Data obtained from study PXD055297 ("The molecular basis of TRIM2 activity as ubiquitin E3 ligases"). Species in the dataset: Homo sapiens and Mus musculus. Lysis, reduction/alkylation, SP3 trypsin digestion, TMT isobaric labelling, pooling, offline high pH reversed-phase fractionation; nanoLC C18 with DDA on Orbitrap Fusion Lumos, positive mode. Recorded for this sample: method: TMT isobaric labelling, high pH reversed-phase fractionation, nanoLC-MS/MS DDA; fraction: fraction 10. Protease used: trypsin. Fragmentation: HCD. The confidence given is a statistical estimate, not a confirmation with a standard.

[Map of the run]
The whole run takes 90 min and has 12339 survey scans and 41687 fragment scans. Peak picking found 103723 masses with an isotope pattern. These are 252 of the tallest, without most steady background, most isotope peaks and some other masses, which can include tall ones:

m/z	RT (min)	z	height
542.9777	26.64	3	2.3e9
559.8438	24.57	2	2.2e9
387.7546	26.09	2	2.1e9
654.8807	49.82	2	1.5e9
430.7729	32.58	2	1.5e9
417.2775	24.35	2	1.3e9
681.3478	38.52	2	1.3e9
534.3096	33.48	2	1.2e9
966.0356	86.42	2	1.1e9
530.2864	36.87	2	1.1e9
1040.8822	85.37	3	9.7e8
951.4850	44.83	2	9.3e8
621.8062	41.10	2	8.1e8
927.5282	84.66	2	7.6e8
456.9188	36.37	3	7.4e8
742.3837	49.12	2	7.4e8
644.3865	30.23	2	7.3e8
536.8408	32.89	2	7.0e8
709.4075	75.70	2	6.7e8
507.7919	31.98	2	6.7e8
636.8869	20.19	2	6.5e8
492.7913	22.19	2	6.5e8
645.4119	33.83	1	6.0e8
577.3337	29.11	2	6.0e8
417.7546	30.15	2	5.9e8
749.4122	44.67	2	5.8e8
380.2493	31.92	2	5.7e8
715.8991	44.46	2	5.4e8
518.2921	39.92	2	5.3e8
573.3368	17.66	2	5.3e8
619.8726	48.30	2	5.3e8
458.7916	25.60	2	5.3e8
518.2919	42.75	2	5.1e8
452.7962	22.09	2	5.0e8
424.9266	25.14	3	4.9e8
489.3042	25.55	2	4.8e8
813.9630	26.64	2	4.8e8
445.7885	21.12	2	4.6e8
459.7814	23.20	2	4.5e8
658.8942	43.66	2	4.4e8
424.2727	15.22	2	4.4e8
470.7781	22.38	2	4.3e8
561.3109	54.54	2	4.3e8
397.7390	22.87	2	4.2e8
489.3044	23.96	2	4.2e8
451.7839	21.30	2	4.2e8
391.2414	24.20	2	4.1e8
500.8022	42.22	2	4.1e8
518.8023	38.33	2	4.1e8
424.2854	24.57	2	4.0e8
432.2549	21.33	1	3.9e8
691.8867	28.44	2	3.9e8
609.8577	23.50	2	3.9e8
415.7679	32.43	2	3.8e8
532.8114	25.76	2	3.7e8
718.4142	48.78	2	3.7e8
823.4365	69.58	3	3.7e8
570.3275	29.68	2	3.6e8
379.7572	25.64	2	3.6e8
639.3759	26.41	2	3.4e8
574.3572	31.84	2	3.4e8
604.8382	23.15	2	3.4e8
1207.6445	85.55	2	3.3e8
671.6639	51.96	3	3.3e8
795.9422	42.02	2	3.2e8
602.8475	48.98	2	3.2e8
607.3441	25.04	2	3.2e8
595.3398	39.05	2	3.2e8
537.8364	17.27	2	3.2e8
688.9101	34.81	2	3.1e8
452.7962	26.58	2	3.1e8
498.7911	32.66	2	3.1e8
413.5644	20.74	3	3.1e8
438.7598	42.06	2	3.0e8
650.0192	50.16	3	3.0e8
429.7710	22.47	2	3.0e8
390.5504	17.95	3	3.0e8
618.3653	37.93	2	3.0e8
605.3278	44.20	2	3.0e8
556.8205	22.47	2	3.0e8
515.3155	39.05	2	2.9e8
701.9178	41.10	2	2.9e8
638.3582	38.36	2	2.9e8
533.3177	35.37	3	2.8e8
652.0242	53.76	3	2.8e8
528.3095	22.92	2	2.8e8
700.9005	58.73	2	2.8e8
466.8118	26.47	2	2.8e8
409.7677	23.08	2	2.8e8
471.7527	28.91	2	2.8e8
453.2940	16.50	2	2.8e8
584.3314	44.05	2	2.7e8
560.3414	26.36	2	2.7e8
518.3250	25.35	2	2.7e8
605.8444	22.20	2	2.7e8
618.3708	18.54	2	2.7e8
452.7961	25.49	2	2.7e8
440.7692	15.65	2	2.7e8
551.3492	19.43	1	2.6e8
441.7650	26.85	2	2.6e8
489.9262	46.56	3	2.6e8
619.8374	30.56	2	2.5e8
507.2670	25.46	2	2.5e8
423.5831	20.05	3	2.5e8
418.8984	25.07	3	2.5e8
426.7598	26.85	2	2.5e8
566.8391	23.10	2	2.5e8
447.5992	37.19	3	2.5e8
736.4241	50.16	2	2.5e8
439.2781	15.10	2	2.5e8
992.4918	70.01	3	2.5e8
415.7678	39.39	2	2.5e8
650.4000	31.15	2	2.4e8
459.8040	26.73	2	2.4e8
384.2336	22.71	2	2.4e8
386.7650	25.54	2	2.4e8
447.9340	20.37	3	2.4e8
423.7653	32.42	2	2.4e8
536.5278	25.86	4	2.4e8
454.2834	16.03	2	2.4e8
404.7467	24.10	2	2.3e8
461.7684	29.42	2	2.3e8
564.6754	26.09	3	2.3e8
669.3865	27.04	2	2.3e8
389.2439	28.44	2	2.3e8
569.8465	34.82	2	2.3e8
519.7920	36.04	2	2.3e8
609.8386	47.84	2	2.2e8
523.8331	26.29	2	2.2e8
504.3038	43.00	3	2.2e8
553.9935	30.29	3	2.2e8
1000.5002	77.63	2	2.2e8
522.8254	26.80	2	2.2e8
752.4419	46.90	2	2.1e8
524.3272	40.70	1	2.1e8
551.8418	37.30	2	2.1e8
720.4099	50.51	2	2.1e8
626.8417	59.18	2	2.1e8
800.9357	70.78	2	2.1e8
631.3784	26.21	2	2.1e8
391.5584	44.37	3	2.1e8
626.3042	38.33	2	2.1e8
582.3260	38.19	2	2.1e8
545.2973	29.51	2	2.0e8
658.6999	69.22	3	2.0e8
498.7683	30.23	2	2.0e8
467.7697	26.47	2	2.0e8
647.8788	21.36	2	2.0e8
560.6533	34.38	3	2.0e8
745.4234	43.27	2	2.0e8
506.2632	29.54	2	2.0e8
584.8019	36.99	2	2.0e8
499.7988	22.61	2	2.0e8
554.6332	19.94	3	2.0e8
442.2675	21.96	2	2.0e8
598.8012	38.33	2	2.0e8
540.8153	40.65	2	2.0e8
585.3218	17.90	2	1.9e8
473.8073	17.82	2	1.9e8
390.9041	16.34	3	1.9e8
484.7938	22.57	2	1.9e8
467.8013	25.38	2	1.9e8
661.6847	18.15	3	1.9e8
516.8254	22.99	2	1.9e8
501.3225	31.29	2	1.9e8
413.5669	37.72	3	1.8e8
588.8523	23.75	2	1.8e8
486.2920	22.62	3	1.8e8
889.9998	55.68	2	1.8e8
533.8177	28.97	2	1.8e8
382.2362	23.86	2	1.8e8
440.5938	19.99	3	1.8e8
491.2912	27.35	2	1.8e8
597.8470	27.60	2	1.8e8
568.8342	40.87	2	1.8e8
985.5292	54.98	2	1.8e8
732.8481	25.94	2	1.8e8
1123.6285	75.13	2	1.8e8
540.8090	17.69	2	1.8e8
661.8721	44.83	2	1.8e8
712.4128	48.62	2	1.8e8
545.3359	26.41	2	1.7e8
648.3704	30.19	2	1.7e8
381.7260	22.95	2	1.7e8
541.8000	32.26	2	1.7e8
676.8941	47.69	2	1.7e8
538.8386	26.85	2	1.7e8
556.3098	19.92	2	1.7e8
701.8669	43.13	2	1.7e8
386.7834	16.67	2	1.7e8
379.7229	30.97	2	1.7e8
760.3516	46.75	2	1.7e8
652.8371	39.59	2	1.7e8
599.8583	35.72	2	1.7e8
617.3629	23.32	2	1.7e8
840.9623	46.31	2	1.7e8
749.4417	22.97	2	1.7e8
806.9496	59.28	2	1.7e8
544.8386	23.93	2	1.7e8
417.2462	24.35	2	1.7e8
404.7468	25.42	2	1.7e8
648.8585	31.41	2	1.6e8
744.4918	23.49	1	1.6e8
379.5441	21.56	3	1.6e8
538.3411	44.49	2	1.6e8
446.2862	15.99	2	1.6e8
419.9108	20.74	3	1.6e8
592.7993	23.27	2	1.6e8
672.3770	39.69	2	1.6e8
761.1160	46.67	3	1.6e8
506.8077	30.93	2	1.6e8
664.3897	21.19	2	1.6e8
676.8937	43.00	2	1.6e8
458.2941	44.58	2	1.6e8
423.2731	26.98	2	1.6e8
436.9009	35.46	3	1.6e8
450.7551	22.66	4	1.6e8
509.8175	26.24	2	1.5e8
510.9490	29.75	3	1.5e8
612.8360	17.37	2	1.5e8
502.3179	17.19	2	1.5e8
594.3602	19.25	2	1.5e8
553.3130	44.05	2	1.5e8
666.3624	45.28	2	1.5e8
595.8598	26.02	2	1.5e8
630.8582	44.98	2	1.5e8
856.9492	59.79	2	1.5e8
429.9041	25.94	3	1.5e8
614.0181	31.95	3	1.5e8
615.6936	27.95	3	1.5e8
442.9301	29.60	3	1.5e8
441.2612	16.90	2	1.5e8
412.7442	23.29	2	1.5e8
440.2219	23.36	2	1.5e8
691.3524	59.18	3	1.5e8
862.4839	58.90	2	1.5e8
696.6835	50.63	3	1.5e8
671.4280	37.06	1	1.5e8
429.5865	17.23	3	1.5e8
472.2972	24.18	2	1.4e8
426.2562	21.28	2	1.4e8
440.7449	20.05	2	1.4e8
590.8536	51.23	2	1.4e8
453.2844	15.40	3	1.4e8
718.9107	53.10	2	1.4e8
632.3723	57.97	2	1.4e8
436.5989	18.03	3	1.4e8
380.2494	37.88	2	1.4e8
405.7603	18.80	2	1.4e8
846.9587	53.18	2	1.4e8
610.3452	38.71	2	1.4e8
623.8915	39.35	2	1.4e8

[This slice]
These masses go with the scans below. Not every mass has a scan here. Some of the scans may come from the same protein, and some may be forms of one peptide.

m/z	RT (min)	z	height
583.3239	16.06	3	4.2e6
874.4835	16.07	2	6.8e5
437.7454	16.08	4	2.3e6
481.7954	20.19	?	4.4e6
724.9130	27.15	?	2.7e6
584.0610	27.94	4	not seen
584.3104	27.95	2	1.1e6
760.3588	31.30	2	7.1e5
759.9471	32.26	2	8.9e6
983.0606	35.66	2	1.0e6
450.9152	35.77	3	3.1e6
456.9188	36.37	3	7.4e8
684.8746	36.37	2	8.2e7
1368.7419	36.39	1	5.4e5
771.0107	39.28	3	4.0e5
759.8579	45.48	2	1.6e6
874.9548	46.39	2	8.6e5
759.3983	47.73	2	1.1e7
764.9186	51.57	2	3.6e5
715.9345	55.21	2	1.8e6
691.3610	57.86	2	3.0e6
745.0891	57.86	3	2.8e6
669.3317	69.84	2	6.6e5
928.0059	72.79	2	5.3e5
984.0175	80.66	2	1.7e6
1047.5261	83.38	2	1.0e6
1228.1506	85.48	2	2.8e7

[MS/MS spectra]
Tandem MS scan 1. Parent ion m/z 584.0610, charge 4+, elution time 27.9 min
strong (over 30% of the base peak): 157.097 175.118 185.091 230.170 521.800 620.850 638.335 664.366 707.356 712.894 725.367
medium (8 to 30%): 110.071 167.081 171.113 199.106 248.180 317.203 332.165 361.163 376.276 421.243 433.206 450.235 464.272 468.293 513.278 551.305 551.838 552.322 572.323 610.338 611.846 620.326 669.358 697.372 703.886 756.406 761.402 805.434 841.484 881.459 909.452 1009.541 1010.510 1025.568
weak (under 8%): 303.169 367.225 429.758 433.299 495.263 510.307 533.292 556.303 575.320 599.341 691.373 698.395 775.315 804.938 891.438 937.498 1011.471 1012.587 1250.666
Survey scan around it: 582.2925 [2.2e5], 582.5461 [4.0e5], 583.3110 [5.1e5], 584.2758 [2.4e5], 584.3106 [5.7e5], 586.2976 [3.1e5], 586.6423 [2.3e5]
Peak annotations:
175.118 y1 +R
468.293 y4 +PPV
429.758 y7++ +PHR
521.800 y9++ +PS
572.323 y10++ +T
620.850 y11++ +P
664.366 y12++ +S
712.894 y13++ +P
756.406 y14++ +S
804.938 y15++ +P
317.203 b1 +[+229.1629]-S
464.272 b2 +F
551.305 b3 +S
638.335 b4 +S
725.367 b5 +S
909.452 b7 +PS
841.484 y7-NH3
421.243 y7-NH3++
1025.568 y9-NH3
611.846 y11-H2O++
703.886 y13-H2O++
533.292 b3-H2O
620.326 b4-H2O
707.356 b5-H2O
891.438 b7-H2O
610.338 a4
697.372 a5
881.459 a7
157.097 int SP-CO
167.081 int SP-H2O
171.113 int PT-CO
185.091 int SP
199.106 int PT
110.071 immonium H
230.170 intact tag
805.434 y15++ M+1
Candidate peptides:
1) [+229.1629]-SFSSSPSPSPTPSPHRPPVR (0.99)
Source protein: Zinc finger CCCH domain-containing protein 18 (Zc3h18, Q0P678)

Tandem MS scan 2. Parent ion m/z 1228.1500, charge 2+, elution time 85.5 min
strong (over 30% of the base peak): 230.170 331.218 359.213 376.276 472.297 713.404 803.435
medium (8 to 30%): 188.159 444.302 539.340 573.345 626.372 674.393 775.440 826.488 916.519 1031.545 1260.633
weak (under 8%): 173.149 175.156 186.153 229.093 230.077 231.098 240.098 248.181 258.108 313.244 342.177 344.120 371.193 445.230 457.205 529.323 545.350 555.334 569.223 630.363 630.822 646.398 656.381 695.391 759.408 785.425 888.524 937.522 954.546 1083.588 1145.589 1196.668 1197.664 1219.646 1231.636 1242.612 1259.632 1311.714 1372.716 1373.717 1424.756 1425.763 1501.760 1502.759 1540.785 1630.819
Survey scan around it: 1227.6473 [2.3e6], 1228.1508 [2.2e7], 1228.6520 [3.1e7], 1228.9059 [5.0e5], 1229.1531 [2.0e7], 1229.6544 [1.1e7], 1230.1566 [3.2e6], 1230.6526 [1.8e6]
Peak annotations:
376.276 y1 +K[+229.1629]
539.340 y2 +Y
626.372 y3 +S
713.404 y4 +S
826.488 y5 +I
954.546 y6 +Q
1083.588 y7 +E
1196.668 y8 +I
1424.756 y10 +NN
359.213 b1 +[+229.1629]-E
472.297 b2 +L
573.345 b3 +T
674.393 b4 +T
803.435 b5 +E
916.519 b6 +I
1031.545 b7 +D
1145.589 b8 +N
1259.632 b9 +N
1372.716 b10 +I
1501.760 b11 +E
695.391 y4-H2O
937.522 y6-NH3
555.334 b3-H2O
656.381 b4-H2O
785.425 b5-H2O
1242.612 b9-NH3
331.218 a1
444.302 a2
545.350 a3
646.398 a4
775.440 a5
888.524 a6
1231.636 a9
1219.646 parent-NH3++
229.093 int NN
230.077 int DN
231.098 int TE
240.098 int EQ-H2O
258.108 int EQ
342.177 int NNI
344.120 int DNN
371.193 int IEQ
445.230 int LTTE
457.205 int IDNN
230.170 intact tag
1197.664 y8 M+1
1260.633 b9 M+1
1373.717 b10 M+1
1425.763 y10 M+1
1502.759 b11 M+1
Candidate peptides:
1) [+229.1629]-ELTTEIDNNIEQISSYK[+229.1629] (0.99)
Source protein: Keratin, type I cytoskeletal 10 (KRT10, P13645, Homo sapiens) (or a close relative), a common contaminant

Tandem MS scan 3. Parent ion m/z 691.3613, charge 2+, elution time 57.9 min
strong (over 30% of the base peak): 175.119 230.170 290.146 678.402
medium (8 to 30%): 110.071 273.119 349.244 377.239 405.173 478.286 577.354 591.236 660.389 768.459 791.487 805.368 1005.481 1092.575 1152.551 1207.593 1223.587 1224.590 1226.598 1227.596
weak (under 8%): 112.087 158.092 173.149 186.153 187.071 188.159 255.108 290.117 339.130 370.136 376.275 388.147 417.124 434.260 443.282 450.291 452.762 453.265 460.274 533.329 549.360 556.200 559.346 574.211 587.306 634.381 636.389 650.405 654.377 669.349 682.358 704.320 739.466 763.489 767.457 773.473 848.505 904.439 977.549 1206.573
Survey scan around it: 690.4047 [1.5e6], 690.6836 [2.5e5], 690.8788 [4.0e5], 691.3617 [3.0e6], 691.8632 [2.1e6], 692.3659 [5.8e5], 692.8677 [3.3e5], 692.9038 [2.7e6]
Peak annotations:
175.119 y1 +R
290.146 y2 +D
405.173 y3 +D
591.236 y5 +GE
704.320 y6 +I
805.368 y7 +T
904.439 y8 +V
1005.481 y9 +T
377.239 b1 +[+229.1629]-F
478.286 b2 +T
577.354 b3 +V
678.402 b4 +T
791.487 b5 +I
848.505 b6 +G
977.549 b7 +E
1092.575 b8 +D
1207.593 b9 +D
158.092 y1-NH3
273.119 y2-NH3
388.147 y3-NH3
574.211 y5-NH3
460.274 b2-H2O
559.346 b3-H2O
660.389 b4-H2O
773.473 b5-H2O
349.244 a1
450.291 a2
549.360 a3
650.405 a4
763.489 a5
682.358 parent-H2O++
187.071 int GE
417.124 int GEDD
112.087 immonium R-NH3
230.170 intact tag
Candidate peptides:
1) [+229.1629]-FTVTIGEDDR (0.99)
Source protein: Zinc finger CCCH domain-containing protein 18 (Zc3h18, Q0P678)

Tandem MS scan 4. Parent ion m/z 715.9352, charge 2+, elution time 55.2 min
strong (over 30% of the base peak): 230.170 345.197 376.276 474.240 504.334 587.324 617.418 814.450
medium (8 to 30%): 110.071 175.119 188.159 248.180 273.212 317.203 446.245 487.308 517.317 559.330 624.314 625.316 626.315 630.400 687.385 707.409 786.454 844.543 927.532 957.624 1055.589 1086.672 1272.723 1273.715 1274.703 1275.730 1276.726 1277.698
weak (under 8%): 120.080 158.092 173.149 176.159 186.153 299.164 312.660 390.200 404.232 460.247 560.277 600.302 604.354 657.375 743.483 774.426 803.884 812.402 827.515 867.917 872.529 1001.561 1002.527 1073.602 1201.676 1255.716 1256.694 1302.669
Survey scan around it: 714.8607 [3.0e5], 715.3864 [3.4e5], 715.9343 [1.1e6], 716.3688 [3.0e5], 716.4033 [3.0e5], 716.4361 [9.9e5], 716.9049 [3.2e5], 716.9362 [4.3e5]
Peak annotations:
376.276 y1 +K[+229.1629]
504.334 y2 +Q
617.418 y3 +I
844.543 y5 +QV
957.624 y6 +L
1086.672 y7 +E
345.197 b1 +[+229.1629]-D
474.240 b2 +E
587.324 b3 +L
814.450 b5 +QV
927.532 b6 +I
1055.589 b7 +Q
487.308 y2-NH3
827.515 y5-NH3
317.203 a1
446.245 a2
559.330 a3
786.454 a5
230.170 intact tag
Candidate peptides:
1) [+229.1629]-DELQVIQK[+229.1629] (0.99)
Source protein: TRIO and F-actin-binding protein (Triobp, Q99KW3)

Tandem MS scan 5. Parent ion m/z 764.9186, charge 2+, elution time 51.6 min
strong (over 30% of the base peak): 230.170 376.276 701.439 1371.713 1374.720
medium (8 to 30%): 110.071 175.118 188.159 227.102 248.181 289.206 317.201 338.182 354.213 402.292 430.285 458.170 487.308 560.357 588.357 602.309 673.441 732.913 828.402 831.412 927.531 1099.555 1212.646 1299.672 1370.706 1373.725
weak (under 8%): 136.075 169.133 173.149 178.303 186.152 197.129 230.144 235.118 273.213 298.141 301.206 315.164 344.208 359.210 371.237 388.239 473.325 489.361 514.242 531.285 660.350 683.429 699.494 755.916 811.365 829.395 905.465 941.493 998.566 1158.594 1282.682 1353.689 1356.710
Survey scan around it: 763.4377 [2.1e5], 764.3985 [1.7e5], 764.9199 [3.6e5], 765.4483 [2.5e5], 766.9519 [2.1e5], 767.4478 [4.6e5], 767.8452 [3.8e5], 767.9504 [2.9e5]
Peak annotations:
175.118 y1 +R
371.237 y3 +PV
602.309 y5 +AC[+57.0215]
828.402 y7 +PE
941.493 y8 +I
1099.555 y10 +GT
1212.646 y11 +I
317.201 b1 +[+229.1629]-S
430.285 b2 +I
487.308 b3 +G
588.357 b4 +T
701.439 b5 +I
927.531 b7 +PE
998.566 b8 +A
1158.594 b9 +C[+57.0215]
354.213 y3-NH3
514.242 y4-NH3
811.365 y7-NH3
683.429 b5-H2O
289.206 a1
402.292 a2
560.357 a4
673.441 a5
755.916 parent-H2O++
298.141 int PEA
458.170 int PEAC[+57.0215]
230.170 intact tag
Candidate peptides:
1) [+229.1629]-SIGTIPEAC[+57.0215]PVR (0.99)
Source protein: Fibrillin-2 (Fbn2, Q61555)

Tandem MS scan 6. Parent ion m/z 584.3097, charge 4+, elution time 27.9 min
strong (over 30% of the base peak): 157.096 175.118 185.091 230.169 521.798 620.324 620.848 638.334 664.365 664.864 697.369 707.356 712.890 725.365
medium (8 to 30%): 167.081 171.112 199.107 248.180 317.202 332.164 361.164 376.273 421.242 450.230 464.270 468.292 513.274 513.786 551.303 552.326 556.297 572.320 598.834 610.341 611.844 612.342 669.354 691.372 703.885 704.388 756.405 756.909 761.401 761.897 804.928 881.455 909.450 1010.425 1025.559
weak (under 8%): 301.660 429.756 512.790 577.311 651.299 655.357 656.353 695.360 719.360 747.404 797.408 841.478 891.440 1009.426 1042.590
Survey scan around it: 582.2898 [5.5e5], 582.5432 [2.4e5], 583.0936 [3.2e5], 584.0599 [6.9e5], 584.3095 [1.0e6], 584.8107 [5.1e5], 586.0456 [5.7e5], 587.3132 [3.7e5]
Peak annotations:
175.118 y1 +R
468.292 y4 +PPV
429.756 y7++ +PHR
1042.590 y9 +PS
521.798 y9++
572.320 y10++ +T
620.848 y11++ +P
664.365 y12++ +S
712.890 y13++ +P
756.405 y14++ +S
804.928 y15++ +P
317.202 b1 +[+229.1629]-S
464.270 b2 +F
551.303 b3 +S
638.334 b4 +S
725.365 b5 +S
909.450 b7 +PS
841.478 y7-NH3
421.242 y7-NH3++
1025.559 y9-NH3
512.790 y9-H2O++
611.844 y11-H2O++
655.357 y12-H2O++
703.885 y13-H2O++
747.404 y14-H2O++
620.324 b4-H2O
707.356 b5-H2O
891.440 b7-H2O
610.341 a4
697.369 a5
881.455 a7
157.096 int SP-CO
167.081 int SP-H2O
171.112 int PT-CO
185.091 int SP
199.107 int PT
230.169 intact tag
612.342 y11-H2O++ M+1
664.864 y12++ M+1
704.388 y13-H2O++ M+1
756.909 y14++ M+1
Candidate peptides:
1) [+229.1629]-SFSSSPSPSPTPSPHRPPVR isolated at M+1 (0.99)
Source protein: Zinc finger CCCH domain-containing protein 18 (Zc3h18, Q0P678)

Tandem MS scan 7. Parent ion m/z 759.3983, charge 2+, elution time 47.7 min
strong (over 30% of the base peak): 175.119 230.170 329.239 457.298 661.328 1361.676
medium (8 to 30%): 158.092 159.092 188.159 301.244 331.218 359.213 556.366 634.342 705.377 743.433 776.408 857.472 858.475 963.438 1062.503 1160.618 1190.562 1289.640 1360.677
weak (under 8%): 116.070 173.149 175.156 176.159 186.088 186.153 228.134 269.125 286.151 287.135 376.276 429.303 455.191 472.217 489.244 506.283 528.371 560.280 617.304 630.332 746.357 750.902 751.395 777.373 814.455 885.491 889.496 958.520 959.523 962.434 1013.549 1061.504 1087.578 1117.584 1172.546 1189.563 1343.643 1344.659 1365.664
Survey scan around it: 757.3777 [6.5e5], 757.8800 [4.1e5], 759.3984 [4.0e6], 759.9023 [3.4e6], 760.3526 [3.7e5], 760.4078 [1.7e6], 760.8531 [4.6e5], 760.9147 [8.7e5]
Peak annotations:
175.119 y1 +R
489.244 y4 +GQE
560.280 y5 +A
661.328 y6 +T
962.434 y8 +WD
1061.504 y9 +V
1189.563 y10 +Q
329.239 b1 +[+229.1629]-V
457.298 b2 +Q
556.366 b3 +V
857.472 b5 +WD
958.520 b6 +T
158.092 y1-NH3
286.151 y2-H2O
287.135 y2-NH3
472.217 y4-NH3
301.244 a1
429.303 a2
528.371 a3
159.092 immonium W
230.170 intact tag
Candidate peptides:
1) [+229.1629]-VQVWDTAGQER (0.99)
Source protein: Ras-related protein Rab-33A (Rab33a, P97950)
Probably co-isolated: [+229.1629]-EFQAALGGNVQR (2+), giving b2 506.283, y6 630.332, b3 634.342, b4 705.377, y8 814.455, y9 885.491, b6 889.496, y10 1013.549, b9 1117.584, y11 1160.618

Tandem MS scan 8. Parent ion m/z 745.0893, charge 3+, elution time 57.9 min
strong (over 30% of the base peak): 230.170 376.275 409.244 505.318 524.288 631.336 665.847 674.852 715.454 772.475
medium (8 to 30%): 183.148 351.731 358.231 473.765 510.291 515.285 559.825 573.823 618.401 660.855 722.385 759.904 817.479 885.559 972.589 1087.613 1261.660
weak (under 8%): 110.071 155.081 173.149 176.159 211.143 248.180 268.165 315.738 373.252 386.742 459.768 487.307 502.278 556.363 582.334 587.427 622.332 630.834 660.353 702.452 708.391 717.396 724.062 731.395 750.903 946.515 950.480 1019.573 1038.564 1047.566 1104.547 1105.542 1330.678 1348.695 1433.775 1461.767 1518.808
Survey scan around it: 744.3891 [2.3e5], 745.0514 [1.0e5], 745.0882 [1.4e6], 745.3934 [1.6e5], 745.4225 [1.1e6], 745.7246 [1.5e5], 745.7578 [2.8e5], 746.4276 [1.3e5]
Peak annotations:
376.275 y1 +K[+229.1629]
505.318 y2 +E
618.401 y3 +L
715.454 y4 +P
358.231 y4++
772.475 y5 +G
386.742 y5++
885.559 y6 +L
972.589 y7 +S
1087.613 y8 +D
587.427 b1 +[+229.1629]-K[+229.1629]
702.452 b2 +D
351.731 b2++
817.479 b3 +D
409.244 b3++
946.515 b4 +E
473.765 b4++
1047.566 b5 +T
524.288 b5++
573.823 b6++ +V
1261.660 b7 +D
631.336 b7++
1348.695 b8 +S
674.852 b8++
1461.767 b9 +L
731.395 b9++
1518.808 b10 +G
759.904 b10++
487.307 y2-H2O
515.285 b5-H2O++
622.332 b7-H2O++
1330.678 b8-H2O
665.847 b8-H2O++
722.385 b9-H2O++
750.903 b10-H2O++
1019.573 a5
155.081 int GP
183.148 int PL-CO
211.143 int PL
268.165 int LGP
230.170 intact tag
Candidate peptides:
1) [+229.1629]-K[+229.1629]DDETVDSLGPLEK[+229.1629] (0.99)
Source protein: Cell division cycle protein 23 homolog (Cdc23, Q8BGZ4)

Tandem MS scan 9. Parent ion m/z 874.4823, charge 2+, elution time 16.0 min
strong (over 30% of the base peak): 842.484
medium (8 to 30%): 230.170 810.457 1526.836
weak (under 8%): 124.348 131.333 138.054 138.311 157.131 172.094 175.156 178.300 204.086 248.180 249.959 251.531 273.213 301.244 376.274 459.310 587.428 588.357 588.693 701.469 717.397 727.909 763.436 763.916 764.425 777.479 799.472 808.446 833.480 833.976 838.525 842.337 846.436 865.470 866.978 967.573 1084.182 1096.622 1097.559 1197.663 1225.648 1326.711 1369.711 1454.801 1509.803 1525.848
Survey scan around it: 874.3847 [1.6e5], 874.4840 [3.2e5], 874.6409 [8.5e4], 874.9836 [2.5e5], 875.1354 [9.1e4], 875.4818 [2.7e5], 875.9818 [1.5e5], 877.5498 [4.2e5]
Peak annotations:
376.274 y1 +K[+229.1629]
587.428 b1 +[+229.1629]-K[+229.1629]
701.469 b2 +N
838.525 b3 +H
967.573 b4 +E
1096.622 b5 +E
1225.648 b6 +E
459.310 y2-CH4SO
588.357 y3-CH4SO
717.397 y4-CH4SO
846.436 y5-CH4SO
1197.663 a6
842.484 parent-CH4SO++
865.470 parent-H2O++
230.170 intact tag
Candidate peptides:
1) [+229.1629]-K[+229.1629]NHEEEM[+15.9949]K[+229.1629] (0.90)
Source protein: Keratin, type I cytoskeletal 10 (KRT10, P13645, Homo sapiens) (or a close relative), a common contaminant

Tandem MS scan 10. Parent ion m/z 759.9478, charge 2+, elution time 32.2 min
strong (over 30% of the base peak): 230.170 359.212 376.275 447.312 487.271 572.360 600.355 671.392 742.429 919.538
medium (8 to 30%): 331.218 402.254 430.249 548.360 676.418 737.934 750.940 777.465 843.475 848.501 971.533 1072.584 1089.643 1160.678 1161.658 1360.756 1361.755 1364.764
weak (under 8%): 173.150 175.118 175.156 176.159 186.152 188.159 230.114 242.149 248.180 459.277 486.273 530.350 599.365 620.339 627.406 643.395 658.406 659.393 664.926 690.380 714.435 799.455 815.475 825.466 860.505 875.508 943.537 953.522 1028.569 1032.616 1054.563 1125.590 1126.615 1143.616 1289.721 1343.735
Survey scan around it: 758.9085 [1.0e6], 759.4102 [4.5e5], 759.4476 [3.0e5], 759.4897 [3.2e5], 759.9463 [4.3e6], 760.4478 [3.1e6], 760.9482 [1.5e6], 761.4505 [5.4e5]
Peak annotations:
376.275 y1 +K[+229.1629]
447.312 y2 +A
548.360 y3 +T
676.418 y4 +Q
777.465 y5 +T
848.501 y6 +A
919.538 y7 +A
1032.616 y8 +I
1089.643 y9 +G
1160.678 y10 +A
359.212 b1 +[+229.1629]-E
430.249 b2 +A
487.271 b3 +G
600.355 b4 +I
671.392 b5 +A
742.429 b6 +A
843.475 b7 +T
971.533 b8 +Q
1072.584 b9 +T
1143.616 b10 +A
530.350 y3-H2O
658.406 y4-H2O
659.393 y4-NH3
825.466 b7-H2O
953.522 b8-H2O
1054.563 b9-H2O
331.218 a1
402.254 a2
459.277 a3
572.360 a4
643.395 a5
714.435 a6
943.537 a8
750.940 parent-H2O++
230.114 int TQ
242.149 int AGI
230.170 intact tag
Candidate peptides:
1) [+229.1629]-EAGIAATQTAK[+229.1629] (0.99)
Source protein: Cholesin (Chlsn, Q9CXL3)

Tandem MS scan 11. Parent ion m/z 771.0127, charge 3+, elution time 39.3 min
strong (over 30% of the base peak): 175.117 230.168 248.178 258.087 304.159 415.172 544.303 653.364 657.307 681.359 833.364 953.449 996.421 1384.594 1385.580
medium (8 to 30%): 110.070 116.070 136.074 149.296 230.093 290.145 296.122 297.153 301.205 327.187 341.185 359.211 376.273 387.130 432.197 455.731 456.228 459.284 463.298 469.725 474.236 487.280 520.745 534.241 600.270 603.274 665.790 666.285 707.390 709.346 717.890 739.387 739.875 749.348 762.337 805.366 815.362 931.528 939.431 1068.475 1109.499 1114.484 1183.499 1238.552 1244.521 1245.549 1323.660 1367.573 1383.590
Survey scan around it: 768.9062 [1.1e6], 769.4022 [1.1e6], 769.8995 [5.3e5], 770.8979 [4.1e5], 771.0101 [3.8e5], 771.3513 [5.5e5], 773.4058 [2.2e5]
Peak annotations:
175.117 y1 +R
432.197 y3 +PC[+57.0215]
657.307 y5 +PQ
953.449 y8 +PAQ
1244.521 y10 +MC[+57.0215]
301.205 b1 +[+229.1629]-A
487.280 b2 +W
544.303 b3 +G
681.359 b4 +H
341.185 b4++
469.725 b6++ +PC[+57.0215]
534.241 b7++ +E
415.172 y3-NH3
459.284 a2
653.364 a4
297.153 int PAQ
387.130 int PC[+57.0215]E
110.070 immonium H
230.168 intact tag
Candidate peptides:
1) [+229.1629]-AWGHPC[+57.0215]EMC[+57.0215]PAQPQPC[+57.0215]R (0.99)
Source protein: Fibrillin-2 (Fbn2, Q61555)

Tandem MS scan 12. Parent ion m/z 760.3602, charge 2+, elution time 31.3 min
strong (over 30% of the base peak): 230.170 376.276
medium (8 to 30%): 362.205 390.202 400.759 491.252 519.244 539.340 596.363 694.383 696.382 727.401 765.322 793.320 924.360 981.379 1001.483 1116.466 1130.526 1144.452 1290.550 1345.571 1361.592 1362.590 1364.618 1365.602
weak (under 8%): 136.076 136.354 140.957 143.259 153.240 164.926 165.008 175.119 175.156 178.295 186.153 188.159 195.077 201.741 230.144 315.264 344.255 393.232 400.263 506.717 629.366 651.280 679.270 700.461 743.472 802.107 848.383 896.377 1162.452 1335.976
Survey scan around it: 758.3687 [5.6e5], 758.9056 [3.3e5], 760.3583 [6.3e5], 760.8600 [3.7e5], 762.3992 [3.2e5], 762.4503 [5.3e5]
Peak annotations:
376.276 y1 +K[+229.1629]
539.340 y2 +Y
596.363 y3 +G
727.401 y4 +M
1001.483 y6 +C[+57.0215]N
1130.526 y7 +E
390.202 b1 +[+229.1629]-C[+57.0215]
519.244 b2 +E
679.270 b3 +C[+57.0215]
793.320 b4 +N
924.360 b5 +M
981.379 b6 +G
1144.452 b7 +Y
362.205 a1
491.252 a2
651.280 a3
765.322 a4
136.076 immonium Y
230.170 intact tag
Candidate peptides:
1) [+229.1629]-C[+57.0215]EC[+57.0215]NMGYK[+229.1629] (0.99)
Source protein: Fibrillin-2 (Fbn2, Q61555)

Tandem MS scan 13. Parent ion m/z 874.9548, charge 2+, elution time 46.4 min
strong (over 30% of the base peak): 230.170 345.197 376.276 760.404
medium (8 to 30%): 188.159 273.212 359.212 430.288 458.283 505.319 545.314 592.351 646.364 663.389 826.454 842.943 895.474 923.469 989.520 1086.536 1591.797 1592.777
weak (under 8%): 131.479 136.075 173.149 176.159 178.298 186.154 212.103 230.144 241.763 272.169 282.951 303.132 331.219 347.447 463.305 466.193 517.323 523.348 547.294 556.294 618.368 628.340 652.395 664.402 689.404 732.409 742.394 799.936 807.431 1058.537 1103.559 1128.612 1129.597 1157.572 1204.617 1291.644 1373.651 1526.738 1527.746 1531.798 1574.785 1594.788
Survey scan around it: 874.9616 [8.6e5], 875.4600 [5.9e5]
Peak annotations:
376.276 y1 +K[+229.1629]
505.319 y2 +Q[+0.9840]
592.351 y3 +S
663.389 y4 +A
826.454 y5 +Y
989.520 y6 +Y
1103.559 y7 +N
1204.617 y8 +T
1291.644 y9 +S
345.197 b1 +[+229.1629]-D
458.283 b2 +I
545.314 b3 +S
646.364 b4 +T
760.404 b5 +N
923.469 b6 +Y
1086.536 b7 +Y
1157.572 b8 +A
1373.651 b10 +SQ[+0.9840]
742.394 b5-H2O
430.288 a2
517.323 a3
618.368 a4
732.409 a5
895.474 a6
1058.537 a7
303.132 int STN
466.193 int STNY
136.075 immonium Y
230.170 intact tag
Candidate peptides:
1) [+229.1629]-DISTNYYASQ[+0.9840]K[+229.1629] (0.99)
Source protein: Endoplasmin (Hsp90b1, P08113)

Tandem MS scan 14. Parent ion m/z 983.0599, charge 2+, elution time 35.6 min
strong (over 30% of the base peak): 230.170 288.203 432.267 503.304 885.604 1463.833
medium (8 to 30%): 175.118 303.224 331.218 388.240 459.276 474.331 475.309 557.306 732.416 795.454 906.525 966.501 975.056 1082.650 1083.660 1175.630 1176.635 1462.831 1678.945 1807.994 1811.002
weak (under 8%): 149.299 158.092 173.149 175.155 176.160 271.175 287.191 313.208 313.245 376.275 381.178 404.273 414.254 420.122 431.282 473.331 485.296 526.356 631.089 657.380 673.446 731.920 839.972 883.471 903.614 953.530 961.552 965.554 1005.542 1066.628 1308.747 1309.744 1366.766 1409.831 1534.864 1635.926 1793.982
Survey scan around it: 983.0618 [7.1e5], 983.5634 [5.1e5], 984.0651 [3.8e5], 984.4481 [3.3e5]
Peak annotations:
175.118 y1 +R
288.203 y2 +L
557.306 y5 +PGD
1082.650 y8 +PAK[+229.1629]
1308.747 y10 +PE
1462.831 y12 +PG
731.920 y12++
331.218 b1 +[+229.1629]-T
432.267 b2 +T
503.304 b3 +A
657.380 b5 +PG
883.471 b7 +PE
158.092 y1-NH3
271.175 y2-NH3
414.254 b2-H2O
485.296 b3-H2O
303.224 a1
404.273 a2
475.309 a3
381.178 int PGPE
526.356 int PAK[+229.1629]
795.454 int PAK[+229.1629]PGD
230.170 intact tag
1083.660 y8 M+1
1309.744 y10 M+1
Candidate peptides:
1) [+229.1629]-TTAPGPEPAK[+229.1629]PGDLR (0.99)
Source protein: Zinc finger CCCH domain-containing protein 18 (Zc3h18, Q0P678)

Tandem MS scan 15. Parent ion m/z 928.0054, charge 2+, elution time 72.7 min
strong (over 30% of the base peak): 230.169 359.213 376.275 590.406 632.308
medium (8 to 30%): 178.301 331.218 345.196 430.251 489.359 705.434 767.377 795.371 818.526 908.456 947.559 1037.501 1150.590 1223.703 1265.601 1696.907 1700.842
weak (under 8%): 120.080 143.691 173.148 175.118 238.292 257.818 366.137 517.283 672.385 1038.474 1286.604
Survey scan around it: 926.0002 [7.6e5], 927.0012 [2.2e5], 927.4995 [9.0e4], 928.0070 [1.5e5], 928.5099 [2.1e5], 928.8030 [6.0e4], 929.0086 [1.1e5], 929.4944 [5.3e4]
Peak annotations:
376.275 y1 +K[+229.1629]
489.359 y2 +I
590.406 y3 +T
705.434 y4 +D
818.526 y5 +L
947.559 y6 +E
1223.703 y8 +YL
359.213 b1 +[+229.1629]-E
430.251 b2 +A
517.283 b3 +S
632.308 b4 +D
795.371 b5 +Y
908.456 b6 +L
1037.501 b7 +E
1150.590 b8 +L
1265.601 b9 +D
331.218 a1
767.377 a5
230.169 intact tag
Candidate peptides:
1) [+229.1629]-EASDYLELDTIK[+229.1629] (0.99)
Source protein: Endoplasmin (Hsp90b1, P08113)

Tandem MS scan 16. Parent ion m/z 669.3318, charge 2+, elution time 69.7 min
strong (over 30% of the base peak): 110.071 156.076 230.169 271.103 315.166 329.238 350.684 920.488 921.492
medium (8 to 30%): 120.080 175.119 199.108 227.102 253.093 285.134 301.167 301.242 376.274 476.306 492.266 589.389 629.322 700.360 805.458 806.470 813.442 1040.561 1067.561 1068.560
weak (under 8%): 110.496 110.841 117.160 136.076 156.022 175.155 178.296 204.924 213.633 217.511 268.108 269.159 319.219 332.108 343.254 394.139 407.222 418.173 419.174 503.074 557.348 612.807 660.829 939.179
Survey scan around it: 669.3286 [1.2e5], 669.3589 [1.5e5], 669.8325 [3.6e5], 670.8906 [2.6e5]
Peak annotations:
271.103 y2 +HD
418.173 y3 +F
329.238 b1 +[+229.1629]-V
476.306 b2 +F
589.389 b3 +I
805.458 b5 +TD
920.488 b6 +D
1067.561 b7 +F
253.093 y2-H2O
301.242 a1
332.108 int TDD
110.071 immonium H
120.080 immonium F
230.169 intact tag
Candidate peptides:
1) [+229.1629]-VFITDDFHD (0.99)
Source protein: Endoplasmin (Hsp90b1, P08113)

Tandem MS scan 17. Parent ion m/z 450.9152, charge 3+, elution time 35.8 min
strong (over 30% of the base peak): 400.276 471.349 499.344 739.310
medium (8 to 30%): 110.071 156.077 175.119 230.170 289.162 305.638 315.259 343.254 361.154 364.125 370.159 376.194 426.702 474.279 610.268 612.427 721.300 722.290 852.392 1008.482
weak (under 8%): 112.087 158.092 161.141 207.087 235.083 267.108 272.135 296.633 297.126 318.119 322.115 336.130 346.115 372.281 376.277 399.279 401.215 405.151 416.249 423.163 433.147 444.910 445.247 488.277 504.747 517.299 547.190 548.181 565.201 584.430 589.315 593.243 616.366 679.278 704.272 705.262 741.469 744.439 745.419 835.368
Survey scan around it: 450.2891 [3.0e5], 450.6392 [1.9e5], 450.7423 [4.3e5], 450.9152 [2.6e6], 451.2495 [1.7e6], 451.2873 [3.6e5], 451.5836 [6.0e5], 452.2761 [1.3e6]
Peak annotations:
175.119 y1 +R
289.162 y2 +N
376.194 y3 +S
610.268 y5 +D[-18.0106]H
305.638 y5++
739.310 y6 +E
370.159 y6++
852.392 y7 +I
426.702 y7++
1008.482 y9 +GV
504.747 y9++
343.254 b1 +[+229.1629]-L
400.276 b2 +G
499.344 b3 +V
612.427 b4 +I
741.469 b5 +E
488.277 b7++ +D[-18.0106]H
158.092 y1-NH3
272.135 y2-NH3
593.243 y5-NH3
296.633 y5-H2O++
297.126 y5-NH3++
721.300 y6-H2O
722.290 y6-NH3
361.154 y6-H2O++
835.368 y7-NH3
315.259 a1
372.281 a2
471.349 a3
584.430 a4
444.910 parent-H2O+++
207.087 int D[-18.0106]H-CO
235.083 int D[-18.0106]H
322.115 int D[-18.0106]HS
346.115 int ED[-18.0106]H-H2O
364.125 int ED[-18.0106]H
110.071 immonium H
112.087 immonium R-NH3
230.170 intact tag
445.247 parent-H2O+++ M+1
Candidate peptides:
1) [+229.1629]-LGVIED[-18.0106]HSNR (0.85)
Source protein: Endoplasmin (Hsp90b1, P08113) (or a close relative)

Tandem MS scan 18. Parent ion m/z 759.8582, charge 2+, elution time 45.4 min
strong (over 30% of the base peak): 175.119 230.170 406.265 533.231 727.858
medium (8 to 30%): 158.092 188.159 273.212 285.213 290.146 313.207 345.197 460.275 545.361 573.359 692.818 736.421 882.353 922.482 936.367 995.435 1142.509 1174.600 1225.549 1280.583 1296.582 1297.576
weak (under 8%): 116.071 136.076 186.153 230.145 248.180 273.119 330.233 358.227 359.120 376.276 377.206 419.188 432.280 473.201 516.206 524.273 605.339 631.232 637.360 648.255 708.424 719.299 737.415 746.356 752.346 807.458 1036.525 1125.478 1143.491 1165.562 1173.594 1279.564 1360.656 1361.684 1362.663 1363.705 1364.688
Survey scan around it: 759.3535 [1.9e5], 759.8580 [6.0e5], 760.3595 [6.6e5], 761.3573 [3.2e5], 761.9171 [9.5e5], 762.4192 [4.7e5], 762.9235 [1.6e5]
Peak annotations:
175.119 y1 +R
290.146 y2 +D
419.188 y3 +E
533.231 y4 +N
648.255 y5 +D
719.299 y6 +A
882.353 y7 +Y
995.435 y8 +L
1142.509 y9 +F
377.206 b1 +[+229.1629]-M[+15.9949]
524.273 b2 +F
637.360 b3 +L
158.092 y1-NH3
273.119 y2-NH3
516.206 y4-NH3
631.232 y5-NH3
1125.478 y9-NH3
460.275 b2-CH4SO
573.359 b3-CH4SO
736.421 b4-CH4SO
807.458 b5-CH4SO
922.482 b6-CH4SO
1036.525 b7-CH4SO
727.858 parent-CH4SO++
359.120 int DNE
136.076 immonium Y
230.170 intact tag
Candidate peptides:
1) [+229.1629]-M[+15.9949]FLYADNEDR (0.99)
Source protein: Vacuolar protein sorting-associated protein VTA1 homolog (Vta1, Q9CR26)

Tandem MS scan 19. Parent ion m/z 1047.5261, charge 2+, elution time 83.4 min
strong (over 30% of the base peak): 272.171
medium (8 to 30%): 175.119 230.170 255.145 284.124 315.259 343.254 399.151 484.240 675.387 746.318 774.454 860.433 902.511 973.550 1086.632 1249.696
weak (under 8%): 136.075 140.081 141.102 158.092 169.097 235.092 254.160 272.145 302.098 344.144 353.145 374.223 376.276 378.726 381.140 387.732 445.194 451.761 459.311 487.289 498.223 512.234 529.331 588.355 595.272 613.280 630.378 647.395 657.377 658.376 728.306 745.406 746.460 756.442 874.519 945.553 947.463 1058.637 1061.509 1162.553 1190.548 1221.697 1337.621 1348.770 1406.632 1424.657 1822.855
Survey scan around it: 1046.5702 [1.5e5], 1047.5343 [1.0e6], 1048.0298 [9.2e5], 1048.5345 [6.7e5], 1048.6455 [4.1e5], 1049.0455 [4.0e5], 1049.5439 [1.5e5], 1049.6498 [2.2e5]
Peak annotations:
175.119 y1 +R
272.171 y2 +P
343.254 b1 +[+229.1629]-I
529.331 b2 +W
658.376 b3 +E
745.406 b4 +S
860.433 b5 +D
947.463 b6 +S
1061.509 b7 +N
1190.548 b8 +E
1337.621 b9 +F
1424.657 b10 +S
1822.855 b14
158.092 y1-NH3
254.160 y2-H2O
255.145 y2-NH3
1406.632 b10-H2O
315.259 a1
630.378 a3
1162.553 a8
284.124 int ADP
230.170 intact tag
Candidate peptides:
1) [+229.1629]-IWESDSNEFSVIADPR (0.90)
Source protein: Endoplasmin (Hsp90b1, P08113)

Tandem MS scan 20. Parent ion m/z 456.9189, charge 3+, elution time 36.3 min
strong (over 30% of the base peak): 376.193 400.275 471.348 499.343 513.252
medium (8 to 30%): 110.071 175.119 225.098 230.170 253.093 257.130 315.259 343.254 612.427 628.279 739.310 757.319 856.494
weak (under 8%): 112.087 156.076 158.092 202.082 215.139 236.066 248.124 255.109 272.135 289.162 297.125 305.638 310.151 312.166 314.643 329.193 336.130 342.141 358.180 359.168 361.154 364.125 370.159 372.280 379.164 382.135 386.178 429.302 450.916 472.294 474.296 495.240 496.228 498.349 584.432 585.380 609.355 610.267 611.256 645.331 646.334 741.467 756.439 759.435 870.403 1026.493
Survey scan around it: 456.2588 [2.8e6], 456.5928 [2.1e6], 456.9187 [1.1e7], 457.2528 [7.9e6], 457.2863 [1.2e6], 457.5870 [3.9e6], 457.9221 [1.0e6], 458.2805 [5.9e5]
Against scan 17, this peptide measures about 18.01 Da heavier. Recurring here: scan 17's b1, b2, b3, b4, b5, y1, y2 and y3. Shifted by that mass, divided by the ion's charge: that scan's y5 to 628.279, y5++ to 314.643, y6 to 757.319, y6++ to 379.164, y7 to 870.403.
Peak annotations:
175.119 y1 +R
289.162 y2 +N
376.193 y3 +S
513.252 y4 +H
257.130 y4++
628.279 y5 +D
314.643 y5++
757.319 y6 +E
379.164 y6++
870.403 y7 +I
1026.493 y9 +GV
343.254 b1 +[+229.1629]-L
400.275 b2 +G
499.343 b3 +V
612.427 b4 +I
741.467 b5 +E
856.494 b6 +D
158.092 y1-NH3
272.135 y2-NH3
358.180 y3-H2O
359.168 y3-NH3
495.240 y4-H2O
496.228 y4-NH3
248.124 y4-H2O++
610.267 y5-H2O
611.256 y5-NH3
305.638 y5-H2O++
739.310 y6-H2O
370.159 y6-H2O++
315.259 a1
372.280 a2
471.348 a3
584.432 a4
450.916 parent-H2O+++
202.082 int SN
225.098 int HS
253.093 int DH
364.125 int EDH-H2O
382.135 int EDH
110.071 immonium H
112.087 immonium R-NH3
230.170 intact tag
Candidate peptides:
1) [+229.1629]-LGVIEDHSNR (0.99)
Source protein: Endoplasmin (Hsp90b1, P08113) (or a close relative)

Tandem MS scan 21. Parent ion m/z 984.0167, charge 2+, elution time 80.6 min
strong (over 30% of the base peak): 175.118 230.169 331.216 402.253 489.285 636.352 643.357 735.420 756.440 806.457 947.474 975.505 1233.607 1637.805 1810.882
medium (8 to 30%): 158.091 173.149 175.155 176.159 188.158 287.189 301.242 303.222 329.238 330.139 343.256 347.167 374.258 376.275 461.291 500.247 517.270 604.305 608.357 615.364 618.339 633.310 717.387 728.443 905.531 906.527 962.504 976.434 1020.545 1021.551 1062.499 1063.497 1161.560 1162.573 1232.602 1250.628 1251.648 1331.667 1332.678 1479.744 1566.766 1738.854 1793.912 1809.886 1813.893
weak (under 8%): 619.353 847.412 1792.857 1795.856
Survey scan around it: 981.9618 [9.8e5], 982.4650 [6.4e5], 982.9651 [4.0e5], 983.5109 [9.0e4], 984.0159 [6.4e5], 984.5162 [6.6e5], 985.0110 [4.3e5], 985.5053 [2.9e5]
Peak annotations:
175.118 y1 +R
347.167 y3 +GD
517.270 y5 +GL
604.305 y6 +S
717.387 y7 +L
947.474 y9 +TE
1062.499 y10 +D
1161.560 y11 +V
1232.602 y12 +A
1331.667 y13 +V
331.216 b1 +[+229.1629]-T
402.253 b2 +A
489.285 b3 +S
636.352 b4 +F
735.420 b5 +V
806.457 b6 +A
905.531 b7 +V
1020.545 b8 +D
1250.628 b10 +TE
158.091 y1-NH3
330.139 y3-NH3
500.247 y5-NH3
618.339 b4-H2O
303.222 a1
374.258 a2
461.291 a3
608.357 a4
975.505 parent-NH3++
230.169 intact tag
906.527 b7 M+1
1063.497 y10 M+1
Candidate peptides:
1) [+229.1629]-TASFVAVDTELSGLGDR (0.99)
Source protein: Target of EGR1 protein 1 (Toe1, Q9D2E2)

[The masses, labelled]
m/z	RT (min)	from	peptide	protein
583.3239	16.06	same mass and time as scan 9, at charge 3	[+229.1629]-K[+229.1629]NHEEEM[+15.9949]K[+229.1629]	KRT10 of Homo sapiens (or a close relative), a contaminant
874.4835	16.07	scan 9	[+229.1629]-K[+229.1629]NHEEEM[+15.9949]K[+229.1629]	KRT10 of Homo sapiens (or a close relative), a contaminant
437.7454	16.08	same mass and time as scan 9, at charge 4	[+229.1629]-K[+229.1629]NHEEEM[+15.9949]K[+229.1629]	KRT10 of Homo sapiens (or a close relative), a contaminant
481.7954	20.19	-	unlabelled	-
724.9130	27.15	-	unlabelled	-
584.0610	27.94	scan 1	[+229.1629]-SFSSSPSPSPTPSPHRPPVR	Zc3h18
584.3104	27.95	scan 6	[+229.1629]-SFSSSPSPSPTPSPHRPPVR isolated at M+1	Zc3h18
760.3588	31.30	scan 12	[+229.1629]-C[+57.0215]EC[+57.0215]NMGYK[+229.1629]	Fbn2
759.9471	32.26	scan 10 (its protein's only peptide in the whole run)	[+229.1629]-EAGIAATQTAK[+229.1629]	Chlsn (rests on one peptide)
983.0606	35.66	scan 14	[+229.1629]-TTAPGPEPAK[+229.1629]PGDLR	Zc3h18
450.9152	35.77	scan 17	[+229.1629]-LGVIED[-18.0106]HSNR	Hsp90b1 (or a close relative)
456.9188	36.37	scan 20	[+229.1629]-LGVIEDHSNR	Hsp90b1 (or a close relative)
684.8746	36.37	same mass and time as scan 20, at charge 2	[+229.1629]-LGVIEDHSNR	Hsp90b1 (or a close relative)
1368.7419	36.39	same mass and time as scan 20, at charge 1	[+229.1629]-LGVIEDHSNR	Hsp90b1 (or a close relative)
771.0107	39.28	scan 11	[+229.1629]-AWGHPC[+57.0215]EMC[+57.0215]PAQPQPC[+57.0215]R	Fbn2
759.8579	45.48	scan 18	[+229.1629]-M[+15.9949]FLYADNEDR	Vta1
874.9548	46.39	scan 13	[+229.1629]-DISTNYYASQ[+0.9840]K[+229.1629]	Hsp90b1
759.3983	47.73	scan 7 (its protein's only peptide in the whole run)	[+229.1629]-VQVWDTAGQER	Rab33a (rests on one peptide)
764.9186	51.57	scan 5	[+229.1629]-SIGTIPEAC[+57.0215]PVR	Fbn2
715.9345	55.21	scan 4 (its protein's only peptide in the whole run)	[+229.1629]-DELQVIQK[+229.1629]	Triobp (rests on one peptide)
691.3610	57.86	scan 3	[+229.1629]-FTVTIGEDDR	Zc3h18
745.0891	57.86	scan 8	[+229.1629]-K[+229.1629]DDETVDSLGPLEK[+229.1629]	Cdc23
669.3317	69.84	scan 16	[+229.1629]-VFITDDFHD	Hsp90b1
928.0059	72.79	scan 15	[+229.1629]-EASDYLELDTIK[+229.1629]	Hsp90b1
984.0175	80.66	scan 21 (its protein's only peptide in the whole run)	[+229.1629]-TASFVAVDTELSGLGDR	Toe1 (rests on one peptide)
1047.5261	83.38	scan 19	[+229.1629]-IWESDSNEFSVIADPR	Hsp90b1
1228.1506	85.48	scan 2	[+229.1629]-ELTTEIDNNIEQISSYK[+229.1629]	KRT10 of Homo sapiens (or a close relative), a contaminant

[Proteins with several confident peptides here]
- Scans 1, 3, 6 and 14: 3 peptides of Zinc finger CCCH domain-containing protein 18 (Zc3h18, Q0P678). These scans cover residues 326-335, 597-616 and 648-662 of its 948 residues.
- Scans 2 and 9: 2 peptides of Keratin, type I cytoskeletal 10 (KRT10, P13645, Homo sapiens), a common contaminant. These scans cover residues 285-292 and 346-362 of its 584 residues. 1 of the peptides could also come from a close relative.
- Scans 5, 11 and 12: 3 peptides of Fibrillin-2 (Fbn2, Q61555). These scans cover residues 246-262, 397-408 and 512-519 of its 2907 residues.
- Scans 13, 15, 16, 17, 19 and 20: 5 peptides of Endoplasmin (Hsp90b1, P08113). These scans cover residues 222-237, 254-265, 416-424, 494-503 and 672-682 of its 802 residues. 1 of the peptides could also come from a close relative.